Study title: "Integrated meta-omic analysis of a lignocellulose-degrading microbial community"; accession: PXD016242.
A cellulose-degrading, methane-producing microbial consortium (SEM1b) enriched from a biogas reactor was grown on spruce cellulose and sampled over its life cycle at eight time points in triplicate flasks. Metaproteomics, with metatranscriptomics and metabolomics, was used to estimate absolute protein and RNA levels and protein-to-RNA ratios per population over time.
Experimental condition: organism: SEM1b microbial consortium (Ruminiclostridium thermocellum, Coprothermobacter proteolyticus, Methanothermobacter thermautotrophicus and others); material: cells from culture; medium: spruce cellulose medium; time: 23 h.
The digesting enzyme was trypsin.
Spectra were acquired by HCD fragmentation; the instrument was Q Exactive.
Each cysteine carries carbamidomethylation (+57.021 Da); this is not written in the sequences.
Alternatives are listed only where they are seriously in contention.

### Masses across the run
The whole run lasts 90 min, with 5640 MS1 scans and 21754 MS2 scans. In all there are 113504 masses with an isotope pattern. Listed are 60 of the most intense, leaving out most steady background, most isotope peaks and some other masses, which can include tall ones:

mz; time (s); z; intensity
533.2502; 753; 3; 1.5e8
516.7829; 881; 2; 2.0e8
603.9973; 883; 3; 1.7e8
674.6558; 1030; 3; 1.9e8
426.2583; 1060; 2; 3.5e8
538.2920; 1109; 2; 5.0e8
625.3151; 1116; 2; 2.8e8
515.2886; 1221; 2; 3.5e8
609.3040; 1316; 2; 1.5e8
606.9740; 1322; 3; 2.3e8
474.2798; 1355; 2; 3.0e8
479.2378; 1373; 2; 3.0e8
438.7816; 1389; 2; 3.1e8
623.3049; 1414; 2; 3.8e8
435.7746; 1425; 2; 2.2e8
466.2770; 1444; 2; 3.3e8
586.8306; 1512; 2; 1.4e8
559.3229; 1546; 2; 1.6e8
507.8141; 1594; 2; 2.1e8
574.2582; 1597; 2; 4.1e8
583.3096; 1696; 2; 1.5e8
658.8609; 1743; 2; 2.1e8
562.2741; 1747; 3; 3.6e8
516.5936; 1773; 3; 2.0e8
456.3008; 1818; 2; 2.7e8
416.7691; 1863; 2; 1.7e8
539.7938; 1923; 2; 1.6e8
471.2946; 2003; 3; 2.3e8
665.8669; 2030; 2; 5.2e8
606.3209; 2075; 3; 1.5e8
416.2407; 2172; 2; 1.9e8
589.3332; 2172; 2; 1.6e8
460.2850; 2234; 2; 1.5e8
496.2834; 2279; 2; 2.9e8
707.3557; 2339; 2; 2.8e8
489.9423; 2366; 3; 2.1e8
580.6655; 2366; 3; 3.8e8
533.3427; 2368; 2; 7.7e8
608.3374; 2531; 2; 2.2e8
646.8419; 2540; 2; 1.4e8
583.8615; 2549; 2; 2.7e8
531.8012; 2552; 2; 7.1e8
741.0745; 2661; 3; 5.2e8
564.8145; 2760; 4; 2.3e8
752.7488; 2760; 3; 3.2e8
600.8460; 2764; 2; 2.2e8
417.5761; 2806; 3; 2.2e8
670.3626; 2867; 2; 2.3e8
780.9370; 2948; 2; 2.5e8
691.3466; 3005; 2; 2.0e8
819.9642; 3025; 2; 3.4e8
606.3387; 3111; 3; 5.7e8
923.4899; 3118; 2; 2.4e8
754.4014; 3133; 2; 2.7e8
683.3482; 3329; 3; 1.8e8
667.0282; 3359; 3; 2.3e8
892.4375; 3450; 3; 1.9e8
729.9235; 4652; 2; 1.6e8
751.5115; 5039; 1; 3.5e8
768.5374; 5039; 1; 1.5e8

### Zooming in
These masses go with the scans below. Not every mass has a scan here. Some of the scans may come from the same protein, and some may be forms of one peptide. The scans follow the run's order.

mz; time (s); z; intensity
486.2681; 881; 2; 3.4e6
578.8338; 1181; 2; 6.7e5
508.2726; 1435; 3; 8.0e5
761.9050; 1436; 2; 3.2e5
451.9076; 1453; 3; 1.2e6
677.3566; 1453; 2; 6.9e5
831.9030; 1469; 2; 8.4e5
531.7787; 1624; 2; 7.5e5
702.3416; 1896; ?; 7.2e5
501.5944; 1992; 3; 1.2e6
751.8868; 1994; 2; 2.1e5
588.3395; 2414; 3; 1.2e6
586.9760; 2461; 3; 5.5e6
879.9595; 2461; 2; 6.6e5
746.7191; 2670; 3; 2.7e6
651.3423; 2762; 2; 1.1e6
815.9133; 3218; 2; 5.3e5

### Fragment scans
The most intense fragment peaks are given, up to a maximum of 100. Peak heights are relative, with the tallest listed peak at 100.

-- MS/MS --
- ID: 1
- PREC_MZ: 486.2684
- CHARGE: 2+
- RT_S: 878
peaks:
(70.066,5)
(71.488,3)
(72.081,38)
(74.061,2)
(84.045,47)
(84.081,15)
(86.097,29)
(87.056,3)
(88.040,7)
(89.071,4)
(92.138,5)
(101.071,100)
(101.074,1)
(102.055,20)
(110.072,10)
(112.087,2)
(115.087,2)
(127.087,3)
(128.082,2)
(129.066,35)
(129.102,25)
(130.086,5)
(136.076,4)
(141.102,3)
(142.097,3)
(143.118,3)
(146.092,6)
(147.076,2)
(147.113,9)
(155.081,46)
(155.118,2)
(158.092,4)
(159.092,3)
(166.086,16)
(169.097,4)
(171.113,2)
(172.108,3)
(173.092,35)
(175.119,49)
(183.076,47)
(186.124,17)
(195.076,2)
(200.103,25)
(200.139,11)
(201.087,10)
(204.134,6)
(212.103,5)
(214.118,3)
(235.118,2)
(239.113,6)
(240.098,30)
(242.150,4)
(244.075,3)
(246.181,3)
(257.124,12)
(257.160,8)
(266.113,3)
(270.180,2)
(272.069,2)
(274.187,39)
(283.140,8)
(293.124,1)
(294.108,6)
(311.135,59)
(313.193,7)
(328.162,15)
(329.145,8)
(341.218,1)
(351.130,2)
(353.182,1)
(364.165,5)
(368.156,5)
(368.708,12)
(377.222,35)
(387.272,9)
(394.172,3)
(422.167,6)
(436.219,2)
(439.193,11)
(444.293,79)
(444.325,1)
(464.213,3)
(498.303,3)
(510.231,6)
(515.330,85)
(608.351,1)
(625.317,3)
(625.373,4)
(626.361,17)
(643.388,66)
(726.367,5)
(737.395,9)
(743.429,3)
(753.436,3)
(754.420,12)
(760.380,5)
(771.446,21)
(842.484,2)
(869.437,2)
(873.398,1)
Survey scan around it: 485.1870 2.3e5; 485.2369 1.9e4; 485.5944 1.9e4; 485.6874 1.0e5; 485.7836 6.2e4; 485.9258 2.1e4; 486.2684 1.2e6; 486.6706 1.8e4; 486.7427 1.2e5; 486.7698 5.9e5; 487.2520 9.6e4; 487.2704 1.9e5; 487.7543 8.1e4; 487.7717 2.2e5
Labelled peaks: 72.081 [imm. V]; 84.045 [imm. E-H2O]; 86.097 [imm. L/I]; 101.071 [imm. Q]; 102.055 [a1]; 112.087 [imm. R-NH3]; 129.066 [internal AG]; 143.118 [internal GL-CO]; 158.092 [y1-NH3]; 171.113 [internal GL]; 172.108 [internal AQ-CO]; 173.092 [a2]; 175.119 [y1]; 183.076 [b2-H2O]; 200.103 [internal AQ]; 201.087 [b2]; 242.150 [internal AGL]; 257.124 [internal QQ]; 257.160 [y2-NH3]; 270.180 [internal GLV]; 274.187 [y2]; 311.135 [b3-H2O]; 328.162 [internal AQQ]; 329.145 [b3]; 341.218 [internal AGLV]; 387.272 [y3]; 439.193 [b4-H2O]; 444.293 [y4]; 498.303 [y5-NH3]; 510.231 [b5-H2O]; 515.330 [y5]; 626.361 [y6-NH3]; 643.388 [y6]; 754.420 [y7-NH3]; 771.446 [y7]; 842.484 [y8]
First choice: EAQQAGLVR
Chance of being right: 99%
Source protein: GTP-dependent nucleic acid-binding protein EngD (COPRO5265_1291, B5Y9Z6, Coprothermobacter proteolyticus)

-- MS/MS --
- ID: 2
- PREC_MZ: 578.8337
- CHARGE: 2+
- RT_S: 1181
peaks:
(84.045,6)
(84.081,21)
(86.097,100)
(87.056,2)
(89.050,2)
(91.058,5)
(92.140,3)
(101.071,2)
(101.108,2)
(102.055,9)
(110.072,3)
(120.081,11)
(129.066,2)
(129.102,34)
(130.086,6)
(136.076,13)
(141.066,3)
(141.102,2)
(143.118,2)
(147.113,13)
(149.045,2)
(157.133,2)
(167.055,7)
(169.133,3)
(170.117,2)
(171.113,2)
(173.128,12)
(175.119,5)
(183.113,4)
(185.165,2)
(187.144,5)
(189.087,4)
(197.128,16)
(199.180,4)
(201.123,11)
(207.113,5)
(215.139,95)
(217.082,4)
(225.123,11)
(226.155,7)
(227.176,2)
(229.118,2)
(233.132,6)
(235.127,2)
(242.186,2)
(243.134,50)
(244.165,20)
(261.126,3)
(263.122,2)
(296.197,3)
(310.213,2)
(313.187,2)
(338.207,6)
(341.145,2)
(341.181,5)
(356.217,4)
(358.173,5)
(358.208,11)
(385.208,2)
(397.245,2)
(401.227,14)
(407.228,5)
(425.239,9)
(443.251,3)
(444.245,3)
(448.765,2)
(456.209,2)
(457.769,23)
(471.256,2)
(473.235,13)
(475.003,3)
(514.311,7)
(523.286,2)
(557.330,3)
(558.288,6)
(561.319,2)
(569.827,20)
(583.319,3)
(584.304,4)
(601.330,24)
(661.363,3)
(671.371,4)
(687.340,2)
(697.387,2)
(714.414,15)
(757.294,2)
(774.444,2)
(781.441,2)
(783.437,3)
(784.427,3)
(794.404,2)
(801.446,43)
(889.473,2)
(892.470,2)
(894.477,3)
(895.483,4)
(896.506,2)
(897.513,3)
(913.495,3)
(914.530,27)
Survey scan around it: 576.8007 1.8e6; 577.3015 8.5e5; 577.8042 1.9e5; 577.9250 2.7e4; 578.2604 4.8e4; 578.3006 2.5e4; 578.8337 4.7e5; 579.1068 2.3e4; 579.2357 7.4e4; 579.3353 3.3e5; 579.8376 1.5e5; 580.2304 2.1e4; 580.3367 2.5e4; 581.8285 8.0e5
Labelled peaks: 84.045 [imm. E-H2O]; 84.081 [imm. K-NH3]; 86.097 [imm. L/I]; 87.056 [imm. N]; 101.108 [imm. K]; 102.055 [a1]; 129.102 [y1-H2O]; 130.086 [y1-NH3]; 147.113 [y1]; 173.128 [internal LS-CO]; 183.113 [internal LS-H2O]; 199.180 [internal LL-CO]; 201.123 [internal LS]; 215.139 [a2]; 225.123 [b2-H2O]; 226.155 [y2-H2O]; 227.176 [internal LL]; 242.186 [internal IK]; 243.134 [b2]; 244.165 [y2]; 338.207 [b3-H2O]; 341.181 [y3-NH3]; 356.217 [b3]; 358.173 [internal KDN]; 358.208 [y3]; 401.227 [y7++]; 425.239 [b4-H2O]; 443.251 [b4]; 444.245 [internal SIKD]; 448.765 [y8-H2O++]; 456.209 [y4-NH3]; 457.769 [y8++]; 471.256 [internal IKDN]; 473.235 [y4]; 514.311 [y9++]; 569.827 [precursor-H2O++]; 583.319 [y5-H2O]; 584.304 [y5-NH3]; 601.330 [y5]; 697.387 [y6-NH3]; 714.414 [y6]; 781.441 [b7-H2O]; 783.437 [y7-H2O]; 784.427 [y7-NH3]; 801.446 [y7]; 895.483 [b8-H2O]; 913.495 [b8]; 914.530 [y8]
First choice: ELLSIKDNPK
Chance of being right: 99%
Source protein: Phosphoglucomutase (Cthe_1265, A3DEW8, Acetivibrio thermocellus)

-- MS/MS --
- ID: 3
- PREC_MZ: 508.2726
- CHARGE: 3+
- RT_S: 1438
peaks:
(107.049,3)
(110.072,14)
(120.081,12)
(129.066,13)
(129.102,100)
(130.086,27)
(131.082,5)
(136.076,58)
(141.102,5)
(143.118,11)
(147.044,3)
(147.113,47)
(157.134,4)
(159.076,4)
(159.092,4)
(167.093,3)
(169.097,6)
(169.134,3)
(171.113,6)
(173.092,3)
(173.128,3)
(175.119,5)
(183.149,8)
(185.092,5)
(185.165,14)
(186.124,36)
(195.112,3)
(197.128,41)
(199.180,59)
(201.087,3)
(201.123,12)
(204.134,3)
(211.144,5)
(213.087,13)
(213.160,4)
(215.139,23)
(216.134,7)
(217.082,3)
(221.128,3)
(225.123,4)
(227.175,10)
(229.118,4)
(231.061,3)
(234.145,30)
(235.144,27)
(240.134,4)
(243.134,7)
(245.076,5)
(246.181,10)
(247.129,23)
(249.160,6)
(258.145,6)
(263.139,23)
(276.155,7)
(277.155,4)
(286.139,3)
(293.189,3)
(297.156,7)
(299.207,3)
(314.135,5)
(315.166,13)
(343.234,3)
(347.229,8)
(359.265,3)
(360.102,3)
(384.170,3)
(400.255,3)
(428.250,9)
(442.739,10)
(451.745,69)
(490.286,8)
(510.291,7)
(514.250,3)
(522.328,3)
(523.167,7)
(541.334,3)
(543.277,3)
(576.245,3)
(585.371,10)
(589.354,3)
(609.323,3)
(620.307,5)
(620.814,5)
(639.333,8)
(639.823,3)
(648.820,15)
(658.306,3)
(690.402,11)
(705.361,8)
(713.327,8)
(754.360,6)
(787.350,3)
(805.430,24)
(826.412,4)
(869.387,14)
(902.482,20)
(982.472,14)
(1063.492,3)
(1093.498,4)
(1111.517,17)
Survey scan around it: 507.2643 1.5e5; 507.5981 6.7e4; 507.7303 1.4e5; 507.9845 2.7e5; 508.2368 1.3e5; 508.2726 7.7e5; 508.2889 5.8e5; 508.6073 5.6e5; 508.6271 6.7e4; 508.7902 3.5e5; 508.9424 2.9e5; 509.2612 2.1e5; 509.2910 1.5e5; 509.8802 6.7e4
Labelled peaks: 129.102 [y1-H2O]; 130.086 [y1-NH3]; 136.076 [imm. Y]; 147.113 [y1]; 199.180 [a2]; 216.134 [y2-H2O]; 227.175 [b2]; 234.145 [y2]; 297.156 [internal GKE-H2O]; 299.207 [internal IGK]; 315.166 [internal GKE]; 347.229 [y3]; 360.102 [internal DDE]; 428.250 [internal IGKE]; 442.739 [b8++]; 510.291 [y4]; 523.167 [internal DDEY]; 541.334 [b5]; 620.307 [y10++]; 620.814 [y10++ iso1]; 639.333 [y5]; 648.820 [y11++]; 705.361 [y12++]; 754.360 [y6]; 869.387 [y7]; 982.472 [y8]; 1093.498 [y9-H2O]; 1111.517 [y9]
First choice: IIGKEIDDEYISK
Chance of being right: 99%
Source protein: Phosphoglucomutase (Cthe_1265, A3DEW8, Acetivibrio thermocellus)
Probable co-eluting peptide: M(ox)HVSIEILPNKVK (3+), giving 246.181 [y2]; 384.170 [b3]; 585.371 [y5]; 713.327 [b6]; 826.412 [b7]

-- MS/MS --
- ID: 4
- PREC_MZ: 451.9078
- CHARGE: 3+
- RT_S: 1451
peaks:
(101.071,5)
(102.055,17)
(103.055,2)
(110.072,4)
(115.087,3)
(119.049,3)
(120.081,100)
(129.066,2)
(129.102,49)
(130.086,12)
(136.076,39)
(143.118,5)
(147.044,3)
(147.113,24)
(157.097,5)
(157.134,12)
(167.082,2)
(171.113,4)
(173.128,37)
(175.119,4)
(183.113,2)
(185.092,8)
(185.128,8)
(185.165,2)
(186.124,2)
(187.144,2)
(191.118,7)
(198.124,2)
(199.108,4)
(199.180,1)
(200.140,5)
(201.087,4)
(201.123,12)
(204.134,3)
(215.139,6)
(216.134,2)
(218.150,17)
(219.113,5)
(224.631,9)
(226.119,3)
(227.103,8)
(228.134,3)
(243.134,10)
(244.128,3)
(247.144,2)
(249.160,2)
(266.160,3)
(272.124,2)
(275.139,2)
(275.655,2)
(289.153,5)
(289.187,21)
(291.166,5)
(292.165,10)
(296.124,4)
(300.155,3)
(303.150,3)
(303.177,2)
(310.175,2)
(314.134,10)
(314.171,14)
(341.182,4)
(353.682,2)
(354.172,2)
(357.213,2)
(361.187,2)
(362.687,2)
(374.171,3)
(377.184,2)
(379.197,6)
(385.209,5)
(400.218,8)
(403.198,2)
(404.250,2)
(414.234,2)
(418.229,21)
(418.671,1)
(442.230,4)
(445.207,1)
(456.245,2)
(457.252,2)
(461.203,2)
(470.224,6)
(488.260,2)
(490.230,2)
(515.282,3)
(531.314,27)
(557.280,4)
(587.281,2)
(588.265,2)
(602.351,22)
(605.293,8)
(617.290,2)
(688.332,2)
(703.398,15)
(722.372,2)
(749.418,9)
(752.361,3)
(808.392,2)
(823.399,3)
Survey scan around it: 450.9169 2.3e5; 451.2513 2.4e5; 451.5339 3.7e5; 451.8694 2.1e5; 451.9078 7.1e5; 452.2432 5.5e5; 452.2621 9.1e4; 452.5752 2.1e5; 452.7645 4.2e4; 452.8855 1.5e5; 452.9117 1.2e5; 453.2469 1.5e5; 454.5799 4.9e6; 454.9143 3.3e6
Labelled peaks: 102.055 [imm. E]; 120.081 [imm. F]; 129.102 [y1-H2O]; 130.086 [y1-NH3]; 136.076 [imm. Y]; 147.113 [y1]; 157.097 [internal SP-CO]; 157.134 [internal AL-CO]; 167.082 [internal SP-H2O]; 185.092 [internal SP]; 185.128 [internal AL]; 191.118 [internal FA-CO]; 198.124 [internal KS-H2O]; 199.108 [internal PE-CO]; 200.140 [y2-H2O]; 201.087 [internal EA]; 201.123 [y2-NH3]; 215.139 [internal LE-CO]; 216.134 [internal KS]; 218.150 [y2]; 219.113 [internal FA]; 227.103 [internal PE]; 243.134 [internal LE]; 266.160 [y5++]; 272.124 [internal EAA]; 275.139 [b2-NH3]; 289.187 [y3]; 292.165 [b2]; 296.124 [internal SPE-H2O]; 303.150 [b5++]; 314.134 [internal SPE]; 314.171 [internal ALE]; 361.187 [b3-H2O]; 374.171 [internal PEF]; 379.197 [b3]; 385.209 [internal ALEA]; 400.218 [y4-H2O]; 403.198 [b7-H2O++]; 418.229 [y4]; 442.230 [internal KSPE]; 445.207 [internal PEFA]; 461.203 [internal SPEF]; 488.260 [y9++]; 531.314 [y5]; 587.281 [b5-H2O]; 588.265 [b5-NH3]; 602.351 [y6]; 605.293 [b5]; 749.418 [y7]; 752.361 [b6]; 823.399 [b7]
First choice: YKSPEFALEAAK
Chance of being right: 99%
Source protein: Phosphoglucomutase (Cthe_1265, A3DEW8, Acetivibrio thermocellus)

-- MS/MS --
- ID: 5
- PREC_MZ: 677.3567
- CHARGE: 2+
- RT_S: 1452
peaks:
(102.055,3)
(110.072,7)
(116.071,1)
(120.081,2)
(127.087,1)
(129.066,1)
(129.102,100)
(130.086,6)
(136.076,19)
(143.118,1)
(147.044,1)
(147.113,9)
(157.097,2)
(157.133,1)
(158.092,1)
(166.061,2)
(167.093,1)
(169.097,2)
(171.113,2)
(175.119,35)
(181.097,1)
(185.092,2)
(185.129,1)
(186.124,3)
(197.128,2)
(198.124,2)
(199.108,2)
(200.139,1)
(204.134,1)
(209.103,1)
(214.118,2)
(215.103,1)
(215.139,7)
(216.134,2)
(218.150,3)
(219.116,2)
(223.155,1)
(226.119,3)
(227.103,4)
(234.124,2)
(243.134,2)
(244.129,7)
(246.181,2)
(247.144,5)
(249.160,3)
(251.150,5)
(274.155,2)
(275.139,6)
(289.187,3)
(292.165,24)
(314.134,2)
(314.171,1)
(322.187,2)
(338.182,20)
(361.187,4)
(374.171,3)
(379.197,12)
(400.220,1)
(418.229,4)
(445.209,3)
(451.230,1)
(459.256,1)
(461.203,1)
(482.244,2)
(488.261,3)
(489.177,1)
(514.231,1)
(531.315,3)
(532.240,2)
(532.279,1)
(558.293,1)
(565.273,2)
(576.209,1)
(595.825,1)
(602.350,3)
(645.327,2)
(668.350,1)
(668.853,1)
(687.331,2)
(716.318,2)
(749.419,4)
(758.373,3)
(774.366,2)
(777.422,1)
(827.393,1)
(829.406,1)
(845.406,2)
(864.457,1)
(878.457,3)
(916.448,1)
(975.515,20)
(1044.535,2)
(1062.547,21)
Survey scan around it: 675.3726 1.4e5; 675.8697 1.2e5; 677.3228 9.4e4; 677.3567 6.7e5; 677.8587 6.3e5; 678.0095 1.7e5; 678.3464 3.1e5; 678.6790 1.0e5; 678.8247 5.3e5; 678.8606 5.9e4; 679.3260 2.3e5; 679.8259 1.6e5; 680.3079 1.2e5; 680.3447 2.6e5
Same neutral mass as scan 4, at another charge and at about the same time. The peaks in common include that scan's y1, y2, y3, y4, y5, y6, y7 and y9++.
Labelled peaks: 102.055 [imm. E]; 120.081 [imm. F]; 129.102 [y1-H2O]; 130.086 [y1-NH3]; 136.076 [imm. Y]; 147.113 [y1]; 200.139 [y2-H2O]; 218.150 [y2]; 274.155 [b2-H2O]; 275.139 [b2-NH3]; 289.187 [y3]; 292.165 [b2]; 314.134 [internal SPE]; 314.171 [internal ALE]; 361.187 [b3-H2O]; 374.171 [internal PEF]; 379.197 [b3]; 400.220 [y4-H2O]; 418.229 [y4]; 445.209 [internal PEFA]; 461.203 [internal SPEF]; 488.261 [y9++]; 531.315 [y5]; 558.293 [internal PEFAL]; 595.825 [y11++]; 602.350 [y6]; 668.350 [precursor-H2O++]; 668.853 [precursor-H2O++ iso1]; 687.331 [internal PEFALE]; 749.419 [y7]; 878.457 [y8]; 975.515 [y9]; 1044.535 [y10-H2O]; 1062.547 [y10]
First choice: YKSPEFALEAAK
Chance of being right: 99%
Source protein: Phosphoglucomutase (Cthe_1265, A3DEW8, Acetivibrio thermocellus)

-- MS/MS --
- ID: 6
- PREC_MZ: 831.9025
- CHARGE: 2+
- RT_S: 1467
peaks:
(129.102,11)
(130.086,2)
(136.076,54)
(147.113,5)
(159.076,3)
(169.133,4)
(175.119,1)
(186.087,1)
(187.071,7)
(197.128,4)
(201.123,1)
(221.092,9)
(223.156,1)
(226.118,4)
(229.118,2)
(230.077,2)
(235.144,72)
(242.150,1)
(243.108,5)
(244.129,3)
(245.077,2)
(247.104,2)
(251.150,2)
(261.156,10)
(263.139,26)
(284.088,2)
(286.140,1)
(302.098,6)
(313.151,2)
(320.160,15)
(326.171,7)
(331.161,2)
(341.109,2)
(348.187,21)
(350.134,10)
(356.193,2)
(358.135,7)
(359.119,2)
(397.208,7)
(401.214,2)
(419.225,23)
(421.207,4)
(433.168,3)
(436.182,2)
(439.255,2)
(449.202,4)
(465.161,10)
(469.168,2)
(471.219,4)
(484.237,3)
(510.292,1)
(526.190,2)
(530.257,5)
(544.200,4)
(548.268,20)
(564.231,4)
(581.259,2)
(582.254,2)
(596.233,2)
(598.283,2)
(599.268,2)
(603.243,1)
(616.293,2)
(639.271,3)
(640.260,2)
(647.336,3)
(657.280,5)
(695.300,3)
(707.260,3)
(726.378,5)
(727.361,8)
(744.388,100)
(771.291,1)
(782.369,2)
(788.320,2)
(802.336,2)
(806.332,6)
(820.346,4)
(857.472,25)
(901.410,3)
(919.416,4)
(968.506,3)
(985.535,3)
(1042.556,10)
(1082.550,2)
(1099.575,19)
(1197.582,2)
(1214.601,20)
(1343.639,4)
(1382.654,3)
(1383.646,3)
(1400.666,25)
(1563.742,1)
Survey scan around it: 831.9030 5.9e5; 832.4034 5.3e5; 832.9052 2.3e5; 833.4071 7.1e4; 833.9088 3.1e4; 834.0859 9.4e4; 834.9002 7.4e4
Labelled peaks: 129.102 [y1-H2O]; 130.086 [y1-NH3]; 136.076 [imm. Y]; 147.113 [y1]; 159.076 [internal AS]; 169.133 [internal PV-CO]; 186.087 [internal GQ]; 187.071 [internal GE]; 197.128 [internal PV]; 201.123 [internal VE-CO]; 221.092 [internal YG]; 229.118 [internal VE]; 230.077 [internal DGG]; 235.144 [a2]; 242.150 [internal QL]; 243.108 [internal GGQ]; 244.129 [y2-NH3]; 245.077 [internal ED]; 261.156 [y2]; 263.139 [b2]; 284.088 [internal GED-H2O]; 302.098 [internal GED]; 320.160 [b3]; 326.171 [internal PVE]; 331.161 [y3-NH3]; 348.187 [y3]; 350.134 [internal YGE]; 356.193 [internal GGQL]; 358.135 [internal DGGQ]; 359.119 [internal GEDG]; 397.208 [internal PVEA]; 401.214 [y4-H2O]; 419.225 [y4]; 421.207 [a4]; 439.255 [internal LPVE]; 449.202 [b4]; 465.161 [internal YGED]; 484.237 [internal PVEAS]; 530.257 [y5-H2O]; 548.268 [y5]; 564.231 [b5]; 598.283 [internal PVEASN]; 603.243 [b6-H2O]; 647.336 [y6]; 726.378 [y7-H2O]; 727.361 [y7-NH3]; 744.388 [y7]; 782.369 [y15++]; 788.320 [b8-H2O]; 806.332 [b8]; 857.472 [y8]; 901.410 [b9-H2O]; 919.416 [b9]; 968.506 [y9-NH3]; 985.535 [y9]; 1042.556 [y10]; 1082.550 [y11-NH3]; 1099.575 [y11]; 1197.582 [y12-NH3]; 1214.601 [y12]; 1343.639 [y13]; 1382.654 [y14-H2O]; 1383.646 [y14-NH3]; 1400.666 [y14]; 1563.742 [y15]
First choice: VYGEDGGQLPVEASNK
Chance of being right: 99%
Source protein: Phosphoglucomutase (Cthe_1265, A3DEW8, Acetivibrio thermocellus)

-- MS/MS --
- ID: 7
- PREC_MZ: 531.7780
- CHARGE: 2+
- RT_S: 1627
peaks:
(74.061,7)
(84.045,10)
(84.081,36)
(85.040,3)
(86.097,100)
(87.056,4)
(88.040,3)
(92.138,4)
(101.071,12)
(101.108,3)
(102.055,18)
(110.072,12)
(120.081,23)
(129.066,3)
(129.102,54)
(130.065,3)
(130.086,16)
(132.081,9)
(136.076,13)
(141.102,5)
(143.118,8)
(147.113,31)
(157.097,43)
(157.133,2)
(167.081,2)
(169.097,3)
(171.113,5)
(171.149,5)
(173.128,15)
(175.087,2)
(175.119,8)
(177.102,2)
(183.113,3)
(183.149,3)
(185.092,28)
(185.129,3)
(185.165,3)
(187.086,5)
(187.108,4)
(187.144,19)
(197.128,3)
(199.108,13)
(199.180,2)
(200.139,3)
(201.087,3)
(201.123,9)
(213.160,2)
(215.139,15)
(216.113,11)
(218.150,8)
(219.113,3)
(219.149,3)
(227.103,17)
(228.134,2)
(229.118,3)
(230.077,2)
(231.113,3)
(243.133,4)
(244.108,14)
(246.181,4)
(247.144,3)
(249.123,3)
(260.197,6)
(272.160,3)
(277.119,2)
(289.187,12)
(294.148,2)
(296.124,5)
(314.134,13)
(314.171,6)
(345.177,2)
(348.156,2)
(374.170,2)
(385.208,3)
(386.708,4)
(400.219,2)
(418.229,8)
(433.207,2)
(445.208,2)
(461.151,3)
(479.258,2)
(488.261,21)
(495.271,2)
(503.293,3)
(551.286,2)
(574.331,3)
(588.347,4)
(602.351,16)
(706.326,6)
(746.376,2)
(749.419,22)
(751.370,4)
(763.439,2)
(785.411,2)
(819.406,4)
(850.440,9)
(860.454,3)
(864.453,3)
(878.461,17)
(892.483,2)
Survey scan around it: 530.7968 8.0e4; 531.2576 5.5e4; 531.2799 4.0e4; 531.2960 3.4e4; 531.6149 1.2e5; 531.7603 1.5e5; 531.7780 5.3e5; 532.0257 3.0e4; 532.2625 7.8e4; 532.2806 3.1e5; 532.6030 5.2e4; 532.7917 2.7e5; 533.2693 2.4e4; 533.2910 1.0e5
Compared with scan 5, the neutral mass is about 291.16 Da lighter. The peaks in common include that scan's y1, y2, y3, y4, y6, y7, y8 and y9++.
Labelled peaks: 84.045 [imm. E-H2O]; 84.081 [imm. K-NH3]; 86.097 [imm. L/I]; 101.108 [imm. K]; 102.055 [imm. E]; 120.081 [imm. F]; 129.102 [y1-H2O]; 130.086 [y1-NH3]; 147.113 [y1]; 157.097 [a2]; 157.133 [internal AL-CO]; 167.081 [b2-H2O]; 185.092 [b2]; 185.129 [internal AL]; 199.108 [internal PE-CO]; 200.139 [y2-H2O]; 201.087 [internal EA]; 201.123 [y2-NH3]; 215.139 [internal LE-CO]; 218.150 [y2]; 219.113 [internal FA]; 227.103 [internal PE]; 243.133 [internal LE]; 249.123 [internal EF-CO]; 272.160 [y3-NH3]; 277.119 [internal EF]; 289.187 [y3]; 296.124 [b3-H2O]; 314.134 [b3]; 314.171 [internal ALE]; 348.156 [internal EFA]; 374.170 [internal PEF]; 385.208 [internal ALEA]; 400.219 [y4-H2O]; 418.229 [y4]; 445.208 [internal PEFA]; 479.258 [y9-H2O++]; 488.261 [y9++]; 602.351 [y6]; 749.419 [y7]; 860.454 [y8-H2O]; 878.461 [y8]
First choice: SPEFALEAAK
Chance of being right: 99%
Source protein: Phosphoglucomutase (Cthe_1265, A3DEW8, Acetivibrio thermocellus)

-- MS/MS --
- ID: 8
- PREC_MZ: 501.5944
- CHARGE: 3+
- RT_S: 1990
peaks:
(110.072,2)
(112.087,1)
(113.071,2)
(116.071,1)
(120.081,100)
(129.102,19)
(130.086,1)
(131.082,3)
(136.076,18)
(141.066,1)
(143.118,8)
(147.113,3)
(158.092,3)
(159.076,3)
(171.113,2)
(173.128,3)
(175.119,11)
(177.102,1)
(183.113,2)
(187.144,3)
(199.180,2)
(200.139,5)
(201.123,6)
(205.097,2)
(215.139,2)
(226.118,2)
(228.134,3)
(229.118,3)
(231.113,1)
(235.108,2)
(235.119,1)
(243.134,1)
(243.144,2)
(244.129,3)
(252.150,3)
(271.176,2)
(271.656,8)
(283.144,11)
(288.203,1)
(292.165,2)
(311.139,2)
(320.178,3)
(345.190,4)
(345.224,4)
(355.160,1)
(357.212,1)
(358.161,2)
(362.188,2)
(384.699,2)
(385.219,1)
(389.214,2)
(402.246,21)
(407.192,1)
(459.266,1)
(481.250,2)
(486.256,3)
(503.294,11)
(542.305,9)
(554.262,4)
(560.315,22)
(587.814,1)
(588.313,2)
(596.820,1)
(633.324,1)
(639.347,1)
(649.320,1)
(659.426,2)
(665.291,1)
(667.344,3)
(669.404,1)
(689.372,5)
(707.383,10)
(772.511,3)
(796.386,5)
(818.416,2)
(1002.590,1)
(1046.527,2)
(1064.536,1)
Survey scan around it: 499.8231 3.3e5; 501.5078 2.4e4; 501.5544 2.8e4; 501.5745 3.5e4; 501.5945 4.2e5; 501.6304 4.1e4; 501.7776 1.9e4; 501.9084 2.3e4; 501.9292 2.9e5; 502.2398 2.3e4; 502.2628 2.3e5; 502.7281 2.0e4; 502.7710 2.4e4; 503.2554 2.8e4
Labelled peaks: 112.087 [imm. R-NH3]; 120.081 [imm. F]; 131.082 [internal GT-CO]; 136.076 [imm. Y]; 141.066 [internal GT-H2O]; 143.118 [internal GL-CO]; 158.092 [y1-NH3]; 159.076 [internal GT]; 171.113 [internal GL]; 175.119 [y1]; 177.102 [internal FG-CO]; 201.123 [internal DL-CO]; 205.097 [internal FG]; 215.139 [internal LE-CO]; 228.134 [internal GGL]; 229.118 [internal DL]; 243.134 [internal LE]; 243.144 [y5-H2O++]; 244.129 [internal KD]; 252.150 [y5++]; 271.176 [y2-NH3]; 271.656 [y6-H2O++]; 283.144 [a2]; 288.203 [y2]; 292.165 [internal YK]; 311.139 [b2]; 345.190 [y7-H2O++]; 345.224 [y3]; 357.212 [internal KDL]; 358.161 [internal DLE]; 385.219 [y4-NH3]; 402.246 [y4]; 407.192 [internal YKD]; 486.256 [internal KDLE]; 503.294 [y5]; 542.305 [y6-H2O]; 554.262 [b4]; 560.315 [y6]; 587.814 [y11-H2O++]; 588.313 [y11-H2O++ iso1]; 596.820 [y11++]; 639.347 [a5]; 667.344 [b5]; 689.372 [y7-H2O]; 707.383 [y7]; 796.386 [b6]; 818.416 [y8-H2O]; 1046.527 [y10-H2O]; 1064.536 [y10]
First choice: FYKDLEFGTGGLR
Chance of being right: 99%
Source protein: Phosphoglucomutase (Cthe_1265, A3DEW8, Acetivibrio thermocellus)

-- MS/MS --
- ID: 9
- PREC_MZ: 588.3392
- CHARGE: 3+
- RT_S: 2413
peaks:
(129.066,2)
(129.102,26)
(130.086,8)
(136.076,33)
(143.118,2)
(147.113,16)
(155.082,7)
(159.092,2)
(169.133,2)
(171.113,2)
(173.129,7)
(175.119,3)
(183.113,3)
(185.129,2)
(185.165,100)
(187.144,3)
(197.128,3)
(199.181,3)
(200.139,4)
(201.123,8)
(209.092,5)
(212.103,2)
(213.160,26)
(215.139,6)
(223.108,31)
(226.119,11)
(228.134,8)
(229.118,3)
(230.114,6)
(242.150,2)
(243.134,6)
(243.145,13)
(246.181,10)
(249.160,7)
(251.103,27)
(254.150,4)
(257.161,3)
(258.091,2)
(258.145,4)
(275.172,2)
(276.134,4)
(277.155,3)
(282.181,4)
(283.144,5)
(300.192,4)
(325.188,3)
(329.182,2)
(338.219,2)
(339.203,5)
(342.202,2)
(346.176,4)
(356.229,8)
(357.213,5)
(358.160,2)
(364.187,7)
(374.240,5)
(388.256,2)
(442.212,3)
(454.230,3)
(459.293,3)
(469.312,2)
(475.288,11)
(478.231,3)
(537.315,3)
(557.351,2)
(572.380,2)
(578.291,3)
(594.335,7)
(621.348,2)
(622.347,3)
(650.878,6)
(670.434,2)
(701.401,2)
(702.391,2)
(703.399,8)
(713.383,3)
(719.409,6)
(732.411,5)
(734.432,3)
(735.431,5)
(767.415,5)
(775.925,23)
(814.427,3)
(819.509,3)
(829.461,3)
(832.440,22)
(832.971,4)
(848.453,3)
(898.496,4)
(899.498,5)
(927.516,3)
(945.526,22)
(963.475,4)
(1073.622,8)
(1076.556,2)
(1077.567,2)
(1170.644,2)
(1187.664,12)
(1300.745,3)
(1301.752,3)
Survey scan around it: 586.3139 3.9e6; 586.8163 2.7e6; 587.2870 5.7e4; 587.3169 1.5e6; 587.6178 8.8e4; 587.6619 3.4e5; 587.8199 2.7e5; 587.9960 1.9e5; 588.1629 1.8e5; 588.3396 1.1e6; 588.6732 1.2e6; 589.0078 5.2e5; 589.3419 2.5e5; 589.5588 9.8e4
Labelled peaks: 129.102 [y1-H2O]; 130.086 [y1-NH3]; 136.076 [imm. Y]; 147.113 [y1]; 173.129 [internal IS-CO]; 183.113 [internal IS-H2O]; 185.165 [a2]; 187.144 [internal IT-CO]; 197.128 [internal IT-H2O]; 200.139 [internal IN-CO]; 201.123 [internal IS]; 212.103 [internal TQ-H2O]; 213.160 [b2]; 215.139 [internal IT]; 223.108 [internal SY-CO]; 228.134 [internal IN]; 229.118 [internal DI]; 230.114 [internal TQ]; 243.134 [internal IE]; 243.145 [internal NK]; 246.181 [y2]; 249.160 [internal YI-CO]; 251.103 [internal SY]; 277.155 [internal YI]; 282.181 [b3-H2O]; 300.192 [b3]; 329.182 [internal TQV]; 346.176 [internal ISY-H2O]; 356.229 [y3-H2O]; 357.213 [y3-NH3]; 358.160 [internal IED]; 364.187 [internal ISY]; 374.240 [y3]; 469.312 [internal INKI]; 475.288 [y4]; 478.231 [internal SYIN]; 537.315 [y9++]; 594.335 [y10++]; 650.878 [y11++]; 703.399 [y6]; 732.411 [y12++]; 767.415 [y13-NH3++]; 775.925 [y13++]; 814.427 [y7-H2O]; 832.440 [y7]; 927.516 [y8-H2O]; 945.526 [y8]; 1073.622 [y9]; 1170.644 [y10-NH3]; 1187.664 [y10]; 1300.745 [y11]; 1301.752 [y11 iso1]
First choice: VISYINKIEDITQVK
Chance of being right: 99%
Source protein: Phosphoglucomutase (Cthe_1265, A3DEW8, Acetivibrio thermocellus)

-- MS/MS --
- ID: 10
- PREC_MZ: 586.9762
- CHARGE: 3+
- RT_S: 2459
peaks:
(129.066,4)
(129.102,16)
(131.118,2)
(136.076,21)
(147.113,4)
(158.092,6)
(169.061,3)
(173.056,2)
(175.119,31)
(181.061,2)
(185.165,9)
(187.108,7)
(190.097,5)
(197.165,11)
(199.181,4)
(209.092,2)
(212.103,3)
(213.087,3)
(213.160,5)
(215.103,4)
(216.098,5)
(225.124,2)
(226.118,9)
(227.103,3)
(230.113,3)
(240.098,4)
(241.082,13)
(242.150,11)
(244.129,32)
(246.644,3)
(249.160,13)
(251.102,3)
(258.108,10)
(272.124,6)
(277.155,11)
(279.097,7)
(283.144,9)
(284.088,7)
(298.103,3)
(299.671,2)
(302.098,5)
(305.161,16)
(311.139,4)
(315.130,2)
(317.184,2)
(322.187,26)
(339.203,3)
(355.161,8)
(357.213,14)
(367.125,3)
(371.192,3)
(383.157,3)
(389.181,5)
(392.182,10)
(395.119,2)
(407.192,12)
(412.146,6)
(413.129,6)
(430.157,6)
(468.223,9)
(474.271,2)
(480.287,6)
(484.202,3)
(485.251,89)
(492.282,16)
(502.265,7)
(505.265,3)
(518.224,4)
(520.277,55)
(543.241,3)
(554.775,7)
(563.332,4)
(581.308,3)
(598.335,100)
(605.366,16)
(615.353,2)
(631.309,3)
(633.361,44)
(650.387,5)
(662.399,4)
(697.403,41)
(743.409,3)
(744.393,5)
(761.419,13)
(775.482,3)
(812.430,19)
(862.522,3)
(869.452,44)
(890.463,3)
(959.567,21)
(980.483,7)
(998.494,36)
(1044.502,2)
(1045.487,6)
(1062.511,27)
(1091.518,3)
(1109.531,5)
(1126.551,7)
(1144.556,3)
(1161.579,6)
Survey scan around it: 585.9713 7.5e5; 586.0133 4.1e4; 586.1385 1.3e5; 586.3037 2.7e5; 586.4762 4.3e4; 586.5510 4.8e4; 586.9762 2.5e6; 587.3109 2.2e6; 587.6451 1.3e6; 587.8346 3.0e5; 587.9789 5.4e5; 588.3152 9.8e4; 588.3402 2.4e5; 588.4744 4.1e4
Labelled peaks: 136.076 [imm. Y]; 158.092 [y1-NH3]; 173.056 [internal GD]; 175.119 [y1]; 185.165 [internal VL-CO]; 187.108 [internal DV-CO]; 213.160 [internal VL]; 215.103 [internal DV]; 226.118 [b2-H2O]; 227.103 [b2-NH3]; 230.113 [internal QE-CO]; 240.098 [internal QE-H2O]; 242.150 [internal IQ]; 244.129 [b2]; 249.160 [internal YI-CO]; 251.102 [internal DY-CO]; 258.108 [internal QE]; 272.124 [internal GDV]; 277.155 [internal YI]; 279.097 [internal DY]; 283.144 [internal YF-CO]; 284.088 [internal EGD-H2O]; 299.671 [y4++]; 302.098 [internal EGD]; 305.161 [y2-NH3]; 311.139 [internal YF]; 315.130 [internal QEG]; 317.184 [b5++]; 322.187 [y2]; 371.192 [internal IQE]; 389.181 [b3-H2O]; 392.182 [internal DYI]; 407.192 [b3]; 430.157 [internal QEGD]; 468.223 [y3-NH3]; 485.251 [y3]; 492.282 [a4]; 502.265 [b4-H2O]; 505.265 [internal DYII]; 520.277 [b4]; 554.775 [y9-H2O++]; 598.335 [y4]; 605.366 [a5]; 615.353 [b5-H2O]; 633.361 [b5]; 697.403 [y5]; 743.409 [b6-H2O]; 744.393 [b6-NH3]; 761.419 [b6]; 812.430 [y6]; 869.452 [y7]; 890.463 [b7]; 980.483 [y8-H2O]; 998.494 [y8]; 1044.502 [b9-H2O]; 1045.487 [b9-NH3]; 1062.511 [b9]; 1109.531 [y9-NH3]; 1126.551 [y9]; 1144.556 [b10-NH3]; 1161.579 [b10]
First choice: KDYIIQEGDVLYFR
Chance of being right: 99%
Source protein: GTP-dependent nucleic acid-binding protein EngD (COPRO5265_1291, B5Y9Z6, Coprothermobacter proteolyticus)

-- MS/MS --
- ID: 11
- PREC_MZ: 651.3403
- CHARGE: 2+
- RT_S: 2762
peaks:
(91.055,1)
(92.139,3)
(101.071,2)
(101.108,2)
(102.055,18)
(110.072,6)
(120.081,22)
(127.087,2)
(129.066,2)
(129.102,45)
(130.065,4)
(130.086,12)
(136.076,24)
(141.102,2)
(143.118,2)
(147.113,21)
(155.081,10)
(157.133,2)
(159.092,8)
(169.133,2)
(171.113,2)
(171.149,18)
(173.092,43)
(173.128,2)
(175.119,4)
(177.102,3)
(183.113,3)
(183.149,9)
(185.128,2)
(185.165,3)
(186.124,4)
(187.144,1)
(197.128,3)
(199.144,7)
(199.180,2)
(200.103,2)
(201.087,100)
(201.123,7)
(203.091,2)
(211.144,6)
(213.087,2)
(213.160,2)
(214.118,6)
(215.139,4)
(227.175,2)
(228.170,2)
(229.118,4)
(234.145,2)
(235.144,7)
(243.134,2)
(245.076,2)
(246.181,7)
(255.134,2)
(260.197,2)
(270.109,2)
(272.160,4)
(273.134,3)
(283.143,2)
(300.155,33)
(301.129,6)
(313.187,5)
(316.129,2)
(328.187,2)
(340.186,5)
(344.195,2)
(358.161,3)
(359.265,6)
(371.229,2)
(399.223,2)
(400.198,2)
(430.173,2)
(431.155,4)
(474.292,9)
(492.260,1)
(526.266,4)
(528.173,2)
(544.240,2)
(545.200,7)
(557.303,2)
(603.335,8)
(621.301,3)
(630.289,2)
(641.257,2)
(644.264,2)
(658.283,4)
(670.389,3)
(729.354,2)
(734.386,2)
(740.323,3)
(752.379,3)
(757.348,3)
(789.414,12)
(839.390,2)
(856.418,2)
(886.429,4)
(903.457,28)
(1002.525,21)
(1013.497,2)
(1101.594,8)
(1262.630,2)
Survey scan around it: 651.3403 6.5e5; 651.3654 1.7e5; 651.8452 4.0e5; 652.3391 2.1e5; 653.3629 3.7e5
Labelled peaks: 101.108 [imm. K]; 102.055 [imm. E]; 129.102 [y1-H2O]; 130.086 [y1-NH3]; 147.113 [y1]; 159.092 [imm. W]; 171.149 [internal VV-CO]; 173.092 [a2]; 185.165 [internal LV-CO]; 186.124 [internal VN-CO]; 199.144 [internal VV]; 201.087 [b2]; 201.123 [internal EV-CO]; 213.160 [internal LV]; 214.118 [internal VN]; 228.170 [y2-H2O]; 229.118 [internal EV]; 245.076 [internal Q(deam)D]; 246.181 [y2]; 272.160 [a3]; 273.134 [internal NW-CO]; 300.155 [b3]; 301.129 [internal NW]; 313.187 [internal VVN]; 316.129 [internal WQ(deam)]; 328.187 [internal EVV]; 358.161 [internal Q(deam)DL]; 359.265 [y3]; 371.229 [a4]; 399.223 [b4]; 400.198 [internal VNW]; 430.173 [internal NWQ(deam)]; 431.155 [internal WQ(deam)D]; 474.292 [y4]; 544.240 [internal WQ(deam)DL]; 545.200 [internal NWQ(deam)D]; 603.335 [y5]; 789.414 [y6]; 886.429 [y7-NH3]; 903.457 [y7]; 1002.525 [y8]; 1101.594 [y9]
First choice: AEVVNWQ(deam)DLVK
Chance of being right: 99%
Source protein: GTP-dependent nucleic acid-binding protein EngD (COPRO5265_1291, B5Y9Z6, Coprothermobacter proteolyticus)

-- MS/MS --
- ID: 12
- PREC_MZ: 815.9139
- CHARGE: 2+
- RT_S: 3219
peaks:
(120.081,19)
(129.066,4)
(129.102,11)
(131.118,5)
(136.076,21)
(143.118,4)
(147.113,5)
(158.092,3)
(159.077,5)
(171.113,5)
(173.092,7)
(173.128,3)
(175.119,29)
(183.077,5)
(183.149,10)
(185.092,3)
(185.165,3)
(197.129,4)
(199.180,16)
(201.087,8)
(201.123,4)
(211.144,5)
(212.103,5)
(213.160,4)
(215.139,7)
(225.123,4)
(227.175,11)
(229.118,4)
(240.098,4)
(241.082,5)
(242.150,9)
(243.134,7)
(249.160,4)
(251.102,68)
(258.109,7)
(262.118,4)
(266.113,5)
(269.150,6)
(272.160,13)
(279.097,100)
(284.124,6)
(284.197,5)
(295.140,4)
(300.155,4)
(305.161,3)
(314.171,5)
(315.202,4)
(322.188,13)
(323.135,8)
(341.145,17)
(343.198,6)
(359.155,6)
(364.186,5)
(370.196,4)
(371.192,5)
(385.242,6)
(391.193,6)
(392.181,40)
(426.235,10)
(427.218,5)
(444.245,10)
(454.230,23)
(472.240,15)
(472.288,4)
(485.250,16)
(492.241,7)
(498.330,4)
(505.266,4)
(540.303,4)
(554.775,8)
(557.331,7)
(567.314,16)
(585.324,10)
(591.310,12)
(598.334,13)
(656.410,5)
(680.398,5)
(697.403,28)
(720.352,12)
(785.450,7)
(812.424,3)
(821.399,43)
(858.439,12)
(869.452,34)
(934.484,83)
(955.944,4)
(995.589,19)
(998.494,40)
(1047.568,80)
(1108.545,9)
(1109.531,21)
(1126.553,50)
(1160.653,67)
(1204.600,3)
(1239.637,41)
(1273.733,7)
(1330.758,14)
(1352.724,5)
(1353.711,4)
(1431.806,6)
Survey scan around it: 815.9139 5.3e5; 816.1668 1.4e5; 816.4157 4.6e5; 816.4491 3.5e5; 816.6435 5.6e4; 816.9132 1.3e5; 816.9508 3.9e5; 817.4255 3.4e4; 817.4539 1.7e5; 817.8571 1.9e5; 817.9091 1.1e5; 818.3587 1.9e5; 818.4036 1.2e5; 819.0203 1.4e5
Relative to scan 10, this peptide measures about 128.09 Da lighter. Shared peaks include that scan's y2, y3, y4, y5, y6, y7, y8 and y9. Shifted by that mass: scan 10's b3 to 279.097 (b2 here), b4 to 392.181 (b3 here), b5 to 505.266 (b4 here).
Labelled peaks: 120.081 [imm. F]; 136.076 [imm. Y]; 158.092 [y1-NH3]; 175.119 [y1]; 185.165 [internal VL-CO]; 199.180 [internal II-CO]; 213.160 [internal VL]; 227.175 [internal II]; 240.098 [internal QE-H2O]; 242.150 [internal IQ]; 251.102 [a2]; 258.109 [internal QE]; 279.097 [b2]; 305.161 [y2-NH3]; 322.188 [y2]; 364.186 [a3]; 371.192 [internal IQE]; 392.181 [b3]; 485.250 [y3]; 505.266 [b4]; 554.775 [y9-H2O++]; 598.334 [y4]; 697.403 [y5]; 812.424 [y6]; 869.452 [y7]; 998.494 [y8]; 1108.545 [y9-H2O]; 1109.531 [y9-NH3]; 1126.553 [y9]; 1239.637 [y10]; 1352.724 [y11]
First choice: DYIIQEGDVLYFR
Chance of being right: 99%
Source protein: GTP-dependent nucleic acid-binding protein EngD (COPRO5265_1291, B5Y9Z6, Coprothermobacter proteolyticus)

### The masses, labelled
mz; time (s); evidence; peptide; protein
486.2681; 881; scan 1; EAQQAGLVR; GTP-dependent nucleic acid-binding protein EngD (B5Y9Z6)
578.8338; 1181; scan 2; ELLSIKDNPK; Phosphoglucomutase (A3DEW8)
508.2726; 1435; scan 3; IIGKEIDDEYISK; Phosphoglucomutase (A3DEW8)
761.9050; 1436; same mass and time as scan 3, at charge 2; IIGKEIDDEYISK; Phosphoglucomutase (A3DEW8)
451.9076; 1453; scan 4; YKSPEFALEAAK; Phosphoglucomutase (A3DEW8)
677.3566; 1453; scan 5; YKSPEFALEAAK; Phosphoglucomutase (A3DEW8)
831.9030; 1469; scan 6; VYGEDGGQLPVEASNK; Phosphoglucomutase (A3DEW8)
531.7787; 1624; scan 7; SPEFALEAAK; Phosphoglucomutase (A3DEW8)
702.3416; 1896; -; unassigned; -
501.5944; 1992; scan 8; FYKDLEFGTGGLR; Phosphoglucomutase (A3DEW8)
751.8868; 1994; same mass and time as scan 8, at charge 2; FYKDLEFGTGGLR; Phosphoglucomutase (A3DEW8)
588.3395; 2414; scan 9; VISYINKIEDITQVK; Phosphoglucomutase (A3DEW8)
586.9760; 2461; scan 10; KDYIIQEGDVLYFR; GTP-dependent nucleic acid-binding protein EngD (B5Y9Z6)
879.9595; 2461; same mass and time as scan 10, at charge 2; KDYIIQEGDVLYFR; GTP-dependent nucleic acid-binding protein EngD (B5Y9Z6)
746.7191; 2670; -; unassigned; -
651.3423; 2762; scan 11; AEVVNWQ(deam)DLVK; GTP-dependent nucleic acid-binding protein EngD (B5Y9Z6)
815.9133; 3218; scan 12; DYIIQEGDVLYFR; GTP-dependent nucleic acid-binding protein EngD (B5Y9Z6)

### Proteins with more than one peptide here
- Scans 1, 10, 11 and 12: 4 peptides of GTP-dependent nucleic acid-binding protein EngD (COPRO5265_1291, B5Y9Z6, Coprothermobacter proteolyticus). These scans cover residues 300-310, 316-324 and 328-341 of its 344 residues.
- Scans 2, 3, 4, 5, 6, 7, 8 and 9: 7 peptides of Phosphoglucomutase (Cthe_1265, A3DEW8, Acetivibrio thermocellus). These scans cover residues 23-32, 38-50, 94-105, 155-185 and 200-212 of its 578 residues.